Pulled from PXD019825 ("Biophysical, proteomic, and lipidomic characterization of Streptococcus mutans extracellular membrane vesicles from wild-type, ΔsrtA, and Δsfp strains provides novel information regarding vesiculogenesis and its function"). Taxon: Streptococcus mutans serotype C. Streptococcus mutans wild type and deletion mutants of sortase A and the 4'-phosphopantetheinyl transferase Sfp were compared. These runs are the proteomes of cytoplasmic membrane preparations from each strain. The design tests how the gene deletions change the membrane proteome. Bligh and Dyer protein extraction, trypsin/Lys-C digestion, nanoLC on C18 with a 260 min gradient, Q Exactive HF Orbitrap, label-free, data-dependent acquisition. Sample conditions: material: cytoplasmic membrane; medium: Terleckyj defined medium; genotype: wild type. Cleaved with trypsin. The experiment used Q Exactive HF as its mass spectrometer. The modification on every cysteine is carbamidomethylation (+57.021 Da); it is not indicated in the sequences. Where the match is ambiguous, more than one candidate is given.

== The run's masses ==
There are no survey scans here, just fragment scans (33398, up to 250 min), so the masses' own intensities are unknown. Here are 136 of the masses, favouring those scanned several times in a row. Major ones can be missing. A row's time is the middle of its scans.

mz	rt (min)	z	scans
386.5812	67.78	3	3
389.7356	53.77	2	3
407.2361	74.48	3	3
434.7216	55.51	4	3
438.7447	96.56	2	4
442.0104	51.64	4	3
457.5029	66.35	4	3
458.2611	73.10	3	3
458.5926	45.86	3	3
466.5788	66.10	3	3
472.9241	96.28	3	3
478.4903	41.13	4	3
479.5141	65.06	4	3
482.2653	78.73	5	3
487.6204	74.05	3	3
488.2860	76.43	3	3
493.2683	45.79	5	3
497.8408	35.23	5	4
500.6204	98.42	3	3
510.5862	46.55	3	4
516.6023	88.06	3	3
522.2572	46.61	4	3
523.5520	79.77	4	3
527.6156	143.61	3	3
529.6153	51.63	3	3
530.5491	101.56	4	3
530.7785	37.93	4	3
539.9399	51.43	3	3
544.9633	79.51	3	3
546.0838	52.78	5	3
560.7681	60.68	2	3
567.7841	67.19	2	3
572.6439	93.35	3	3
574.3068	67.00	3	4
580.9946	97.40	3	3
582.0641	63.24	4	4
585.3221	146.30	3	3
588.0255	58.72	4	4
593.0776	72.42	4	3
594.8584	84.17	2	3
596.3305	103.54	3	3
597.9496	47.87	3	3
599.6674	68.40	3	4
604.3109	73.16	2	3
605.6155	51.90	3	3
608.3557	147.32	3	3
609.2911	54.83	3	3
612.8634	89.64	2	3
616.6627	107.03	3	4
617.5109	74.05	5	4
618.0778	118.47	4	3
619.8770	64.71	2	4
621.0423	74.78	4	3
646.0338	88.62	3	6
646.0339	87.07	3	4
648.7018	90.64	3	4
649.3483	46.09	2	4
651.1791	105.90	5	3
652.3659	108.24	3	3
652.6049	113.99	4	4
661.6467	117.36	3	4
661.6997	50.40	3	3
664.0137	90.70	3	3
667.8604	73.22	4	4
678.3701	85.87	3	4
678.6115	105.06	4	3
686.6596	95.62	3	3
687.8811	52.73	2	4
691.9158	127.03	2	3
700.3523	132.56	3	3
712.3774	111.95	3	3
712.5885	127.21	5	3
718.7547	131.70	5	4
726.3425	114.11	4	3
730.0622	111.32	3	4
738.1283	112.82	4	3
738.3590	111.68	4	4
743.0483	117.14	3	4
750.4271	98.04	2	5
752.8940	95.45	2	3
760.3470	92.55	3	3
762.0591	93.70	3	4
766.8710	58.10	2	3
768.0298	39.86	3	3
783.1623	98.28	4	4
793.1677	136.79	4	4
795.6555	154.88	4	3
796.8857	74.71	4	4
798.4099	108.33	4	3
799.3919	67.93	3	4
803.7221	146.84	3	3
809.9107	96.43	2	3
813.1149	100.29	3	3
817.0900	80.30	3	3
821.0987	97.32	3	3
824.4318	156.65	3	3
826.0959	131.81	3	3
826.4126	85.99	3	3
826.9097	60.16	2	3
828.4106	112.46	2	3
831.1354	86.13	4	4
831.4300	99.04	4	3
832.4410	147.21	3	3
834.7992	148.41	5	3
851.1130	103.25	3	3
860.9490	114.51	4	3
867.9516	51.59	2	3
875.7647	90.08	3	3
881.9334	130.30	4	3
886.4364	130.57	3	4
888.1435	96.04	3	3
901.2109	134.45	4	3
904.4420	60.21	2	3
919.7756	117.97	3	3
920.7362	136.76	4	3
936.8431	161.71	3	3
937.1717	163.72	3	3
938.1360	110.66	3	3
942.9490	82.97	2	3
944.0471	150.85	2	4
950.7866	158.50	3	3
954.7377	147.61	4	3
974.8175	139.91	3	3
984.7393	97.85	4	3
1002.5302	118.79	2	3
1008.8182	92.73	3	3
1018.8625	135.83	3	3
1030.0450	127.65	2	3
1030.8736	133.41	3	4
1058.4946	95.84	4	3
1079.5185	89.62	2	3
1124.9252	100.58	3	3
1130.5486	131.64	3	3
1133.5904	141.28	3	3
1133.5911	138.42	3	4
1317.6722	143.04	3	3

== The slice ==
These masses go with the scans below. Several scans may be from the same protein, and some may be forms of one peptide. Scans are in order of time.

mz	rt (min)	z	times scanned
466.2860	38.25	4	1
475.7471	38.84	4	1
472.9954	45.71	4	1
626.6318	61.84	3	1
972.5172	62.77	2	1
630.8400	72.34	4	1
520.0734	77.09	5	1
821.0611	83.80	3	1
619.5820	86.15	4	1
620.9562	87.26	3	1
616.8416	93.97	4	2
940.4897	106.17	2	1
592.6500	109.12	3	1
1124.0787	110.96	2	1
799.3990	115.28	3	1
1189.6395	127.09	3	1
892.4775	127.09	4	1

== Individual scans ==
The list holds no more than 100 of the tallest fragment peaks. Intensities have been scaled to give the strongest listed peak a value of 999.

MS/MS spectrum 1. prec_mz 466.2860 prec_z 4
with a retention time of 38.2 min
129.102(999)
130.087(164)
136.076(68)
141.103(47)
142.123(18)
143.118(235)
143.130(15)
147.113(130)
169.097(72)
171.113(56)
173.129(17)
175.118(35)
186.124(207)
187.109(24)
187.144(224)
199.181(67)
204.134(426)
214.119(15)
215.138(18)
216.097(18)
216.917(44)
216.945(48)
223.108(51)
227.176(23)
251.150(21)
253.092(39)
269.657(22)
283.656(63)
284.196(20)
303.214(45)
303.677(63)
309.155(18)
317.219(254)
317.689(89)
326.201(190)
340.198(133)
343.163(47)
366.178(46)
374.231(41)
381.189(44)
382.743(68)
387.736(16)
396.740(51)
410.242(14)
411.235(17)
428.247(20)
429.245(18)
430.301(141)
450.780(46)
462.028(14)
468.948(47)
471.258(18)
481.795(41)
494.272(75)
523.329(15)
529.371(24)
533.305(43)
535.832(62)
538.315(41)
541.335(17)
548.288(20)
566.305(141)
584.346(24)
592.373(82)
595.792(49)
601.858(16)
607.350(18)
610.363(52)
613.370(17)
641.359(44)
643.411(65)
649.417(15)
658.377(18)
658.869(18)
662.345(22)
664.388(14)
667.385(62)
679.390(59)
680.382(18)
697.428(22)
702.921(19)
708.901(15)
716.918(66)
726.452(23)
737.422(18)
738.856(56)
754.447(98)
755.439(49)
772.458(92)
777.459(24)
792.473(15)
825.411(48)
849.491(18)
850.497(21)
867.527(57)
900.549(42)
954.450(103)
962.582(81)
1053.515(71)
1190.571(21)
Assignments: nothing assigned
Match: no reliable match

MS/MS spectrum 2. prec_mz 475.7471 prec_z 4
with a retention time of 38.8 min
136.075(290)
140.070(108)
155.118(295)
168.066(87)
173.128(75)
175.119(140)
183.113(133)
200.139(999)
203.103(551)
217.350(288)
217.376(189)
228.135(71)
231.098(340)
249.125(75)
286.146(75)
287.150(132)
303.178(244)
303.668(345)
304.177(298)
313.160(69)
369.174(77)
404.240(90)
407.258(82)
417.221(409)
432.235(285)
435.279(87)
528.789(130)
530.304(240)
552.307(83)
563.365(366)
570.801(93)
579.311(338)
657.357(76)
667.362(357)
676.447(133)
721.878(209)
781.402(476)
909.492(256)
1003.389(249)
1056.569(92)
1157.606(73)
Assignments: 200.139 a2; 203.103 internal TE-CO; 781.402 y7; 417.221 y4; 667.362 y6; 231.098 internal TE; 579.311 y10(2+); 909.492 y8; 303.178 y3; 530.304 y5; 721.878 y13(2+); 175.119 y1; 528.789 y9(2+); 570.801 y10-NH3(2+); 1056.569 y9; 657.357 y12(2+); 249.125 internal TF; 1157.606 y10; 228.135 b2
Match: NITEEGVTFKNHLNGAR
ID confidence: 99%
Protein: Queuine tRNA-ribosyltransferase (tgt, Q8DVZ3)

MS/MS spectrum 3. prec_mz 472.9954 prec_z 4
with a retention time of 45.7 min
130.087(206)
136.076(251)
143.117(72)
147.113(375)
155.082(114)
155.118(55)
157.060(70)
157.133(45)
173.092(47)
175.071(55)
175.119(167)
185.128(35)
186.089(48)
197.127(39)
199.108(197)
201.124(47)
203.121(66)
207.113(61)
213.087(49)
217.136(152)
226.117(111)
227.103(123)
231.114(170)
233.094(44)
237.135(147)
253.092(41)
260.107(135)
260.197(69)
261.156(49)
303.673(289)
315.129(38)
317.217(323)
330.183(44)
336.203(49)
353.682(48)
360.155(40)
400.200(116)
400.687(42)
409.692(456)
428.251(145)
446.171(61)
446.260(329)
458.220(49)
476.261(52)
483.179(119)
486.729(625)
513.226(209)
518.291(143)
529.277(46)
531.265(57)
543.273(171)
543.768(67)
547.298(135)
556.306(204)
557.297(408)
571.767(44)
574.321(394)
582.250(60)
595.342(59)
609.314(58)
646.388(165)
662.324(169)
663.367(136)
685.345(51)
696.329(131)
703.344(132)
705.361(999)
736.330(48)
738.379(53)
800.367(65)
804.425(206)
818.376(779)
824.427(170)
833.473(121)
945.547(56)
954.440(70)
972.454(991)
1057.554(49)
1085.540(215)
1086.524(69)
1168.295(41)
Assignments: 705.361 y6; 972.454 b9; 818.376 b7; 486.729 b9(2+); 409.692 b7(2+); 557.297 y5-NH3; 147.113 y1; 446.260 y4; 317.217 y3; 1085.540 b10; 130.087 y1-NH3; 804.425 y7; 556.306 b5-H2O; 543.273 b10(2+); 231.114 internal VM; 237.135 b2; 428.251 y4-H2O; 260.107 internal MQ; 155.082 internal PG; 954.440 b9-H2O; 260.197 y2; 203.121 internal VM-CO; 800.367 b7-H2O; 446.171 internal MQEG; 685.345 b6-H2O; 336.203 b3; 458.220 b8(2+); 213.087 internal DP; 400.687 b7-H2O(2+); 315.129 internal QEG
Match: VHVHTEDPGLVMQEGLK
ID confidence: 99%
Protein: DAK2 domain-containing protein (IGS65_006665, A0AAX1K0X4)

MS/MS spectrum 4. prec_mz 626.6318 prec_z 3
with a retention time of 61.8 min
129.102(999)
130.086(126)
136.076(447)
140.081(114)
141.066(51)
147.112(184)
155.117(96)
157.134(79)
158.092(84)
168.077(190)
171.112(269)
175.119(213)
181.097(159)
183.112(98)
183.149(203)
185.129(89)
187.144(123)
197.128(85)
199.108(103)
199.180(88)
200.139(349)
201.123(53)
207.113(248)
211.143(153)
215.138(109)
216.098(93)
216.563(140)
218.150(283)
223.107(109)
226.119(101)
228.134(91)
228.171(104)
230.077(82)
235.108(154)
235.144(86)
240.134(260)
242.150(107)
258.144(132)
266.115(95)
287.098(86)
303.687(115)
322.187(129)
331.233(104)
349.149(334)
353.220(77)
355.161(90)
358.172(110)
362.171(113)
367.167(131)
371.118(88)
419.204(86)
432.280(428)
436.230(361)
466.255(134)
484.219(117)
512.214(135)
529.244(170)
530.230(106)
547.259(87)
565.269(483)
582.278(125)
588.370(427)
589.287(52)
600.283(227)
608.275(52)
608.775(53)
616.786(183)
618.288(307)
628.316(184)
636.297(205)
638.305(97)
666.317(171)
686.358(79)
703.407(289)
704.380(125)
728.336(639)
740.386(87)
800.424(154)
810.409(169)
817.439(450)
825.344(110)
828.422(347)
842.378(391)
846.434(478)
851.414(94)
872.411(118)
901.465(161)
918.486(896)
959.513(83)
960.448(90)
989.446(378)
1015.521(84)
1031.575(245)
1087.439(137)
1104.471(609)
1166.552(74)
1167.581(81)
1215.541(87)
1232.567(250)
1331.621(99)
Assignments: 728.336 y5; 1104.471 y8; 565.269 y4; 136.076 immonium Y; 842.378 y6; 989.446 y7; 436.230 y3; 1232.567 y9; 175.119 y1; 168.077 b2-H2O; 628.316 b6-H2O; 616.786 y9(2+); 666.317 y10(2+); 529.244 b5-H2O; 1087.439 y8-NH3; 322.187 y2; 872.411 b8-NH3; 362.171 internal PTY; 825.344 y6-NH3; 530.230 b5-NH3; 1331.621 y10; 266.115 b3-NH3; 547.259 y4-H2O; 1215.541 y9-NH3; 419.204 y3-NH3; 158.092 a2; 608.775 y9-NH3(2+) iso1; 608.275 y9-NH3(2+)
Match: QGPTYVKDFNYENFR
ID confidence: 99%
Protein: DAK2 domain-containing protein (IGS65_006665, A0AAX1K0X4)

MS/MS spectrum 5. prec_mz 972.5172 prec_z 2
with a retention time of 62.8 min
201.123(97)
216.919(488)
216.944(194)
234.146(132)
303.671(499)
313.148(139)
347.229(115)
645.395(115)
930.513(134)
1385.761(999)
Assignments: 1385.761 y14; 930.513 y9; 234.146 y2; 347.229 y3; 645.395 y6; 201.123 a2
Match: EVSDKPASTVGEVGQILSK
ID confidence: 90%
Protein: DAK2 domain-containing protein (IGS65_006665, A0AAX1K0X4)

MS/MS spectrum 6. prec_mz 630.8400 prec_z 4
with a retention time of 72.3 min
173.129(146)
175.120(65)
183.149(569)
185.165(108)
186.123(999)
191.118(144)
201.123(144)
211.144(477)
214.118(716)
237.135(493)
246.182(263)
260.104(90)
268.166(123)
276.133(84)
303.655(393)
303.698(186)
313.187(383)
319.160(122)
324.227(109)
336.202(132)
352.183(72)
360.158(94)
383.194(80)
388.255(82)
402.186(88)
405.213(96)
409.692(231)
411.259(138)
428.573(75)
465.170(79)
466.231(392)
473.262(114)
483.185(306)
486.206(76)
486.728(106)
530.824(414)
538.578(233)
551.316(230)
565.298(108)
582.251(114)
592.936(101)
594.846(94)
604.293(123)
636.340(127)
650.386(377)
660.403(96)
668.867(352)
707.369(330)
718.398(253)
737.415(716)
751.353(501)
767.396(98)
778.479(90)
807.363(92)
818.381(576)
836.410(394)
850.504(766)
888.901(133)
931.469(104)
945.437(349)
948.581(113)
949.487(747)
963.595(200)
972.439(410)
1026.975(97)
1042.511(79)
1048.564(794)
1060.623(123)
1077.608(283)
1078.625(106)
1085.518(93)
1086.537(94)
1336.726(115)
Compared with scan 3, this peptide measures about 631.38 Da heavier. The peaks in common include scan 3's b2, b3, b7, b7(2+), b9, b9(2+) and b10. Shifted by that mass: scan 3's y1 to 778.479 (y7 here), y3 to 948.581 (y9 here), y6 to 1336.726 (y12 here).
Assignments: 818.381 b7; 237.135 b2; 972.439 b9; 650.386 y6; 668.867 y12(2+); 483.185 internal HTED; 246.182 y2; 718.398 y13(2+); 409.692 b7(2+); 336.202 b3; 268.166 internal PGL; 1336.726 y12; 473.262 b4; 948.581 y9; 486.728 b9(2+); 405.213 internal YGAL; 1085.518 b10; 778.479 y7; 383.194 internal DPGL; 352.183 b6(2+)
Match: VHVHTEDPGLVMQEGLKYGALVK
ID confidence: 99%
Protein: DAK2 domain-containing protein (IGS65_006665, A0AAX1K0X4)

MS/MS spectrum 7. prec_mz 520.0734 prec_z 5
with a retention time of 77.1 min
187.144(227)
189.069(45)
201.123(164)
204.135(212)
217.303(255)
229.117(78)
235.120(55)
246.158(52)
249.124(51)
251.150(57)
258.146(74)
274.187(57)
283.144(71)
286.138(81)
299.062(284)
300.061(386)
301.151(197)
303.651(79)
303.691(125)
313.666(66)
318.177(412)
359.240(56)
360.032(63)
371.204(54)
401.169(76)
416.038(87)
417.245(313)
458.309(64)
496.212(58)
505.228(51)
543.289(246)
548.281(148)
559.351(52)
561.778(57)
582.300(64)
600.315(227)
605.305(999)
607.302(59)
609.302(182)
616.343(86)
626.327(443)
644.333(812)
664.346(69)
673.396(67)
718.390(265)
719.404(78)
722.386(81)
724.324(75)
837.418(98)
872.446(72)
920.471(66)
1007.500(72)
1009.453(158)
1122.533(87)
Assignments: 605.305 y6; 644.333 b6; 626.327 b6-H2O; 318.177 y3; 417.245 y4; 718.390 y7; 543.289 b5; 204.135 y2; 301.151 y3-NH3; 201.123 internal ID-CO; 548.281 y5; 616.343 a6; 286.138 internal IDG; 229.117 internal ID; 401.169 internal DGLD; 872.446 b8; 313.666 b6-H2O(2+); 920.471 y17(2+); 496.212 internal HKDD; 251.150 internal IH; 371.204 internal VRD; 189.069 internal GM
Match: AVRDTTIDGLDIHKDDILGMVNGK
ID confidence: 90%
Protein: DAK2 domain-containing protein (IGS65_006665, A0AAX1K0X4)

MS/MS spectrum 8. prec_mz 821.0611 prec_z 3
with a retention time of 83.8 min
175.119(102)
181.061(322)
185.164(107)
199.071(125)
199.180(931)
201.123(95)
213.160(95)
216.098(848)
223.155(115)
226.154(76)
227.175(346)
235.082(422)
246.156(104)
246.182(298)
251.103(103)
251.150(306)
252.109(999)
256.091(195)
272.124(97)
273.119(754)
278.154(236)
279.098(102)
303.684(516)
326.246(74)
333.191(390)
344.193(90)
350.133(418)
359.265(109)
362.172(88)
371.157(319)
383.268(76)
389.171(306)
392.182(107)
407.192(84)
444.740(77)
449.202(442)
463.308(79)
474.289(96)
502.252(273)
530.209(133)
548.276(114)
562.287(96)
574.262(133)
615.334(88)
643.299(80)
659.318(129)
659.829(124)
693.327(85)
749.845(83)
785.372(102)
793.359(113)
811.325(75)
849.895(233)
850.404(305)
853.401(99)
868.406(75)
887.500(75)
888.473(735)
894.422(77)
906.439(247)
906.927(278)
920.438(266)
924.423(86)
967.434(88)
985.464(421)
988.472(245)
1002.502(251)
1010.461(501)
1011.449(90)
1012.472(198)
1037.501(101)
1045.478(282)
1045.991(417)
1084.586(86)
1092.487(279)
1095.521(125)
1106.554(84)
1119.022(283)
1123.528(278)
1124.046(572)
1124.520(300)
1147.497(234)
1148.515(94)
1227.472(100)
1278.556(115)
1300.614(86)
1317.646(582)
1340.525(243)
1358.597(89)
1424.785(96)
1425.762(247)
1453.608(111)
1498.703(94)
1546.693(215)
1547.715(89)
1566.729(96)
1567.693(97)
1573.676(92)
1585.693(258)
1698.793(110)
Assignments: nothing assigned
Match: no confident match

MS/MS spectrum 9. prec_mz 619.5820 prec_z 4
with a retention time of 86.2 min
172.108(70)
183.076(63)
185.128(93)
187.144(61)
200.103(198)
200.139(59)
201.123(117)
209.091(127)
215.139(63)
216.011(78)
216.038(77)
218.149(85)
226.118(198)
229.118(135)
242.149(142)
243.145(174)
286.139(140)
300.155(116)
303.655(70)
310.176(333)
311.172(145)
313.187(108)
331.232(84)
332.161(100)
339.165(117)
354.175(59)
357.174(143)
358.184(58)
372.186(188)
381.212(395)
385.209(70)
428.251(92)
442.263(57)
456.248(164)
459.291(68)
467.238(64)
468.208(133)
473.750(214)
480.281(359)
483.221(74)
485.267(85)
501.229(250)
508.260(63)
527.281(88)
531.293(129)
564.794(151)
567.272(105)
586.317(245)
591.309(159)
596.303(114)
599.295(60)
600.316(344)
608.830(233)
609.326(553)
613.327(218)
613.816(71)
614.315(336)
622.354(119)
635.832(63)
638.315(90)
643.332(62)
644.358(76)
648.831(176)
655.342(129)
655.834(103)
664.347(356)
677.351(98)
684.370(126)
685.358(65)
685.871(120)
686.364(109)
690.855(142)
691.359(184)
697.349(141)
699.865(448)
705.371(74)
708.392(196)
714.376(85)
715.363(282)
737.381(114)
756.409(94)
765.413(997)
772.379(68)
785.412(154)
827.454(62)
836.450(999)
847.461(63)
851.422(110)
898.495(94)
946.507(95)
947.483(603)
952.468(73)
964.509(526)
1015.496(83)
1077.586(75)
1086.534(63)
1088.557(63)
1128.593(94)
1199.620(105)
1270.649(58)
Assignments: 836.450 y8; 765.413 y7; 947.483 y9-NH3; 609.326 y5; 964.509 y9; 699.865 b13(2+); 381.212 y3; 480.281 y4; 664.347 b12(2+); 600.316 b11(2+); 614.315 b5; 310.176 y2; 715.363 b6; 501.229 b4; 586.317 a5; 473.750 y9-H2O(2+); 200.103 internal AQ; 226.118 b2-NH3; 708.392 y6; 372.186 b3; 691.359 y6-NH3; 243.145 b2; 591.309 y5-H2O; 564.794 b10(2+); 357.174 internal AGVE; 690.855 b13-H2O(2+); 242.149 internal LQ; 697.349 b6-H2O; 286.139 internal GVE; 229.118 internal DL; 655.342 b12-H2O(2+); 201.123 internal DL-CO; 300.155 internal DLA; 596.303 b5-H2O; 313.187 internal LAQ; 1199.620 b11; 655.834 b12-NH3(2+); 946.507 y9-H2O; 756.409 b14(2+); 1128.593 b10; 185.128 internal LA; 428.251 internal KDLA; 1015.496 b9; 1077.586 y10; 483.221 b4-H2O; 385.209 internal GVEV; 172.108 internal AQ-CO; 772.379 b7; 215.139 internal LT; 508.260 b9(2+); 187.144 internal LT-CO; 354.175 b3-H2O; 358.184 b6(2+)
Match: NKEELTGKDLAQALQAGVEVAYK
ID confidence: 99%
Protein: DAK2 domain-containing protein (IGS65_006665, A0AAX1K0X4)

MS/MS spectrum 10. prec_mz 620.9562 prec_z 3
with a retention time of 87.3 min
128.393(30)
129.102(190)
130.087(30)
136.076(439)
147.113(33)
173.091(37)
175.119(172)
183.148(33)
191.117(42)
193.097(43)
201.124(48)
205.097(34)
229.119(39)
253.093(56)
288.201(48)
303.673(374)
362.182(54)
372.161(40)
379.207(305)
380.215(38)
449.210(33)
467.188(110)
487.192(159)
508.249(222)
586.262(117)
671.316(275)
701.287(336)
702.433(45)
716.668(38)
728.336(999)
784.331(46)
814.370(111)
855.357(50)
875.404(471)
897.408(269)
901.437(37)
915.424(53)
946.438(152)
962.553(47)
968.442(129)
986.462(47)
Assignments: 728.336 y5; 875.404 y14(2+); 136.076 immonium Y; 175.119 y1
Match: [-17.0265]-QGPTYVKDFNYENFR
ID confidence: 55%
Could also be: [-17.0265]-QGPTYVKDNFYENFR (prob. 5%)
These differ by one swap of neighbours.
Protein: DAK2 domain-containing protein (IGS65_006665, A0AAX1K0X4), if the peptide is right

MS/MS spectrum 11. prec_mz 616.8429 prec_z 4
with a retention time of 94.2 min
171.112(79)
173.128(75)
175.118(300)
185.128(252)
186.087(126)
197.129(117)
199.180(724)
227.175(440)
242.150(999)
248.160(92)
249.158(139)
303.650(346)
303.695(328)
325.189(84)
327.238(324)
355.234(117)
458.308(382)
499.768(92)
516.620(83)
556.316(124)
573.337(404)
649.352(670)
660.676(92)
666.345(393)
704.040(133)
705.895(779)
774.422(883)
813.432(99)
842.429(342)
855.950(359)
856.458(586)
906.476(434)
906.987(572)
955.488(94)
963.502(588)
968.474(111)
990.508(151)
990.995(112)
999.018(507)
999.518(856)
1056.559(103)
Assignments: 242.150 b3; 774.422 y13(2+); 999.518 y17(2+) iso1; 705.895 y12(2+); 199.180 internal II-CO; 649.352 y11(2+); 963.502 y16(2+); 856.458 y14(2+) iso1; 999.018 y17(2+); 227.175 internal II; 906.476 y15(2+); 573.337 y5; 666.345 y17(3+); 458.308 y4; 855.950 y14(2+); 842.429 y8; 327.238 a4; 175.118 y1; 185.128 internal LA; 990.508 y17-NH3(2+); 704.040 y18(3+); 186.087 internal AN; 556.316 y10(2+); 355.234 b4; 499.768 y9(2+); 516.620 y13(3+); 171.112 internal GI
Match: AGIILANTYHLWLRPGDDLVAR
ID confidence: 99%
Protein: Queuine tRNA-ribosyltransferase (tgt, Q8DVZ3)

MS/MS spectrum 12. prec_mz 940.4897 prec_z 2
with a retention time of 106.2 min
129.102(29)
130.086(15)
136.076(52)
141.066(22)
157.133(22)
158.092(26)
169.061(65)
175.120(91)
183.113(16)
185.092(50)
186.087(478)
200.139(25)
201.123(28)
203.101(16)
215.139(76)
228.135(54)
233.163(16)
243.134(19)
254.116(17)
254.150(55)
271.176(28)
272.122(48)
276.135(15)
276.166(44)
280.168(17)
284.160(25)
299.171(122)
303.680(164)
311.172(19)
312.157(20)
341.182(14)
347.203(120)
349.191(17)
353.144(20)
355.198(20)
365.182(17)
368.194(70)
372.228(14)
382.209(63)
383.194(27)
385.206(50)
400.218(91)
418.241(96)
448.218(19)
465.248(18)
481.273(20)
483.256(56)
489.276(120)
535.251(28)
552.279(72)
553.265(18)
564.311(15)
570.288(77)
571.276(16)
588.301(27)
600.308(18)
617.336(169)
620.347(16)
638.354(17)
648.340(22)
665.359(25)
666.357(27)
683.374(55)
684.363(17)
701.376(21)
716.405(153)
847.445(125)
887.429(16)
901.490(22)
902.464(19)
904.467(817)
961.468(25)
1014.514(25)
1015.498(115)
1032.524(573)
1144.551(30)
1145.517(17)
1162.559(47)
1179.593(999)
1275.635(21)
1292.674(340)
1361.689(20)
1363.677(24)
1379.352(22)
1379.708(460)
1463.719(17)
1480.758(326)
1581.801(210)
Assignments: 1179.593 y11; 904.467 y9; 1032.524 y10; 186.087 b2; 1379.708 y13; 1292.674 y12; 1480.758 y14; 1581.801 y15; 617.336 y6; 716.405 y7; 847.445 y8; 299.171 b3; 347.203 y3; 489.276 y5; 1015.498 y10-NH3; 418.241 y4; 400.218 b4; 175.120 y1; 570.288 b6-H2O; 215.139 internal IT; 169.061 b2-NH3; 382.209 b4-H2O; 483.256 b5-H2O; 683.374 b7-H2O; 228.135 internal NI; 185.092 internal TT-H2O; 1162.559 y11-NH3; 276.166 y2; 201.123 internal SL; 271.176 a3; 383.194 b4-NH3; 588.301 b6; 158.092 a2; 1014.514 y10-H2O; 200.139 internal NI-CO; 701.376 b7; 1361.689 y13-H2O; 600.308 y6-NH3; 1463.719 y14-NH3; 571.276 b6-NH3; 183.113 internal SL-H2O; 203.101 internal TT; 276.135 internal FQ
Match: ANITTSLFQGMVQAAATR
ID confidence: 99%
Protein: DAK2 domain-containing protein (IGS65_006665, A0AAX1K0X4)

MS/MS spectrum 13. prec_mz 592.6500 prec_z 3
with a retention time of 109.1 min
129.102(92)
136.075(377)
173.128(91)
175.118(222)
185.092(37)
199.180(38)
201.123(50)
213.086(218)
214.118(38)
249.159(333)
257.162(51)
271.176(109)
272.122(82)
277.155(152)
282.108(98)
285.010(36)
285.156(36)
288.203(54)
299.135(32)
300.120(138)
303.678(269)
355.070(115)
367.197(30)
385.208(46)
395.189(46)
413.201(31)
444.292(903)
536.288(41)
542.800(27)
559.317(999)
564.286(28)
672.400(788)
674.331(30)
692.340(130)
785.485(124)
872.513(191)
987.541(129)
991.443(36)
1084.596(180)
Assignments: 559.317 y5; 444.292 y4; 672.400 y6; 136.075 immonium Y; 249.159 a2; 175.118 y1; 213.086 internal PD; 872.513 y8; 1084.596 y10; 277.155 b2; 300.120 internal PDS; 692.340 b7; 987.541 y9; 785.485 y7; 271.176 y2-NH3; 282.108 internal PDS-H2O; 173.128 internal SL-CO; 272.122 internal DGV; 288.203 y2; 201.123 internal SL; 385.208 internal IDGV; 536.288 a5; 214.118 internal GVG; 185.092 internal PD-CO; 991.443 b10; 285.156 internal GVGA; 413.201 internal PDSL; 674.331 b7-H2O; 564.286 b5; 542.800 y10(2+)
Match: YLMGVGAPDSLIDGVIR
ID confidence: 99%
Protein: Queuine tRNA-ribosyltransferase (tgt, Q8DVZ3)

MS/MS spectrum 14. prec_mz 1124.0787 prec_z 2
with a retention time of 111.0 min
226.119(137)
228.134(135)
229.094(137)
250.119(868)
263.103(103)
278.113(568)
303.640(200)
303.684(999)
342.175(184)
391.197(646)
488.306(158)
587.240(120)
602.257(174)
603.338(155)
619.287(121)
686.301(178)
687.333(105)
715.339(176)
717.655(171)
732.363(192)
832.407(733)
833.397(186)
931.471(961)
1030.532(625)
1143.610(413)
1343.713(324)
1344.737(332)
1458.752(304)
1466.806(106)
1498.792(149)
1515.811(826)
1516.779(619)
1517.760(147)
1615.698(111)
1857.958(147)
Assignments: 931.471 y8; 250.119 a2; 1515.811 y14; 832.407 y7; 391.197 b3; 1030.532 y9; 278.113 b2; 1143.610 y10; 1458.752 y13; 732.363 b6; 342.175 internal LNN; 715.339 b6-NH3; 602.257 b5-NH3; 488.306 y4; 603.338 y5; 1498.792 y14-NH3; 229.094 internal NN; 228.134 internal LN; 619.287 b5
Match: NYLNNLGDSLLVVNDDEIVK
ID confidence: 99%
Protein: DAK2 domain-containing protein (IGS65_006665, A0AAX1K0X4)

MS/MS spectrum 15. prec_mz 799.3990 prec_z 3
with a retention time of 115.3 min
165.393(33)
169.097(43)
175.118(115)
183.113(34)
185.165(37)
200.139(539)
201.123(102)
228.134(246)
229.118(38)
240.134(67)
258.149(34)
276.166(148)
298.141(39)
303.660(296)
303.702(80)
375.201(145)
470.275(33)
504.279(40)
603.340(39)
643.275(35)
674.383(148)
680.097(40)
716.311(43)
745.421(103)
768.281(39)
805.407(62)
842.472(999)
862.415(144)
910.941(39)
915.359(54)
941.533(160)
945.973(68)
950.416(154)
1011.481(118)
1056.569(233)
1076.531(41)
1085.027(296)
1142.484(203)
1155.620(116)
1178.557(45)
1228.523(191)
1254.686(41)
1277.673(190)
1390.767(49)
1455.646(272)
Assignments: 842.472 y8; 200.139 a2; 1085.027 y21(2+); 1455.646 b14; 228.134 b2; 1056.569 y10; 1142.484 b11; 941.533 y9; 674.383 y6; 276.166 y2; 375.201 b3; 1011.481 y20(2+); 1155.620 y11; 175.118 y1; 745.421 y7; 201.123 internal VE-CO; 945.973 y19(2+); 240.134 internal PAA; 169.097 internal PA; 1254.686 y12; 1076.531 y21-NH3(2+); 504.279 y4; 603.340 y5; 229.118 internal VE
Match: NIFMAAQSAADVVDVPAAVVETR with a sodium ion in place of a proton (+21.982 Da) (unlocalised)
ID confidence: 90%
Protein: DAK2 domain-containing protein (IGS65_006665, A0AAX1K0X4)

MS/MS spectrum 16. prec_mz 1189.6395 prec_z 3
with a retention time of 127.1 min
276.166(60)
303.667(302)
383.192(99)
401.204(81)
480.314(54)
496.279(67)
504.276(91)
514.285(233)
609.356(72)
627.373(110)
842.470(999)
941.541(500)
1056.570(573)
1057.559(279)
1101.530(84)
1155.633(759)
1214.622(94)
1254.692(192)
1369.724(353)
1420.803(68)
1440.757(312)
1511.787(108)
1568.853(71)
Against scan 15, this peptide measures about 1170.72 Da heavier. Recurring here: scan 15's y2, y4, y8, y9, y10, y11 and y12.
Assignments: 842.470 y8; 1155.633 y11; 1056.570 y10; 941.541 y9; 1369.724 y13; 1440.757 y14; 514.285 b5; 1254.692 y12; 627.373 b6; 1511.787 y15; 383.192 b4-H2O; 504.276 y4; 401.204 b4; 609.356 b6-H2O; 1420.803 b13; 496.279 b5-H2O; 276.166 y2
Match: AESIIILPNNKNIFMAAQSAADVVDVPAAVVETR
ID confidence: 90%
Protein: DAK2 domain-containing protein (IGS65_006665, A0AAX1K0X4)

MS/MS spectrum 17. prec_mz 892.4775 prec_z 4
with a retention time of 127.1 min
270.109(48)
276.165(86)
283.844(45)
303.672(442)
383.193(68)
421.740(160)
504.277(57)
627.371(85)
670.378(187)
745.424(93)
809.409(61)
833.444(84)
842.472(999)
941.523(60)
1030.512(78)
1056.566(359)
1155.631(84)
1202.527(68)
The same neutral mass as scan 16, in a different charge state and at about the same time. The peaks in common include that scan's b6, y2, y4, y8, y10 and y11.
Assignments: 842.472 y8; 1056.566 y10; 421.740 y8(2+); 745.424 y7; 276.165 y2; 627.371 b6; 1155.631 y11; 383.193 b4-H2O; 504.277 y4; 270.109 b3-H2O
Match: AESIIILPNNKNIFMAAQSAADVVDVPAAVVETR
ID confidence: 60%
Protein: DAK2 domain-containing protein (IGS65_006665, A0AAX1K0X4), if the peptide is right

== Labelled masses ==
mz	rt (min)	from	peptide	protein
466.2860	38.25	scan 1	unassigned	-
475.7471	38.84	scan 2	NITEEGVTFKNHLNGAR	tgt
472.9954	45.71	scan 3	VHVHTEDPGLVMQEGLK	DAK2 domain-containing protein (A0AAX1K0X4)
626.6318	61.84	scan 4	QGPTYVKDFNYENFR	DAK2 domain-containing protein (A0AAX1K0X4)
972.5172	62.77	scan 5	EVSDKPASTVGEVGQILSK	DAK2 domain-containing protein (A0AAX1K0X4)
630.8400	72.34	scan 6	VHVHTEDPGLVMQEGLKYGALVK	DAK2 domain-containing protein (A0AAX1K0X4)
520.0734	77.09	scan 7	AVRDTTIDGLDIHKDDILGMVNGK	DAK2 domain-containing protein (A0AAX1K0X4)
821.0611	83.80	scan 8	unassigned	-
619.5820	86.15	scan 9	NKEELTGKDLAQALQAGVEVAYK	DAK2 domain-containing protein (A0AAX1K0X4)
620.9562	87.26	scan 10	[-17.0265]-QGPTYVKDFNYENFR (uncertain)	DAK2 domain-containing protein (A0AAX1K0X4), if the peptide is right
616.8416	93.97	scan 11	AGIILANTYHLWLRPGDDLVAR	tgt
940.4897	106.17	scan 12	ANITTSLFQGMVQAAATR	DAK2 domain-containing protein (A0AAX1K0X4)
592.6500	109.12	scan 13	YLMGVGAPDSLIDGVIR	tgt
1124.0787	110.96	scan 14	NYLNNLGDSLLVVNDDEIVK	DAK2 domain-containing protein (A0AAX1K0X4)
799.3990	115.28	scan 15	NIFMAAQSAADVVDVPAAVVETR with a sodium ion in place of a proton (+21.982 Da) (unlocalised)	DAK2 domain-containing protein (A0AAX1K0X4)
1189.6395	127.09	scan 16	AESIIILPNNKNIFMAAQSAADVVDVPAAVVETR	DAK2 domain-containing protein (A0AAX1K0X4)
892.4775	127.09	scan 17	AESIIILPNNKNIFMAAQSAADVVDVPAAVVETR (uncertain)	DAK2 domain-containing protein (A0AAX1K0X4), if the peptide is right

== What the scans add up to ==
- Scans 2, 11 and 13: 3 peptides of Queuine tRNA-ribosyltransferase (tgt, Q8DVZ3). These scans cover residues 58-79, 110-126 and 248-264 of its 380 residues.
- Scans 3, 4, 5, 6, 7, 9, 12, 14, 15 and 16: 10 peptides of DAK2 domain-containing protein (IGS65_006665, A0AAX1K0X4). These scans cover residues 2-19, 54-72, 99-121, 253-310, 386-419 and 459-482 of its 555 residues. Scans 10 and 17 may belong here too.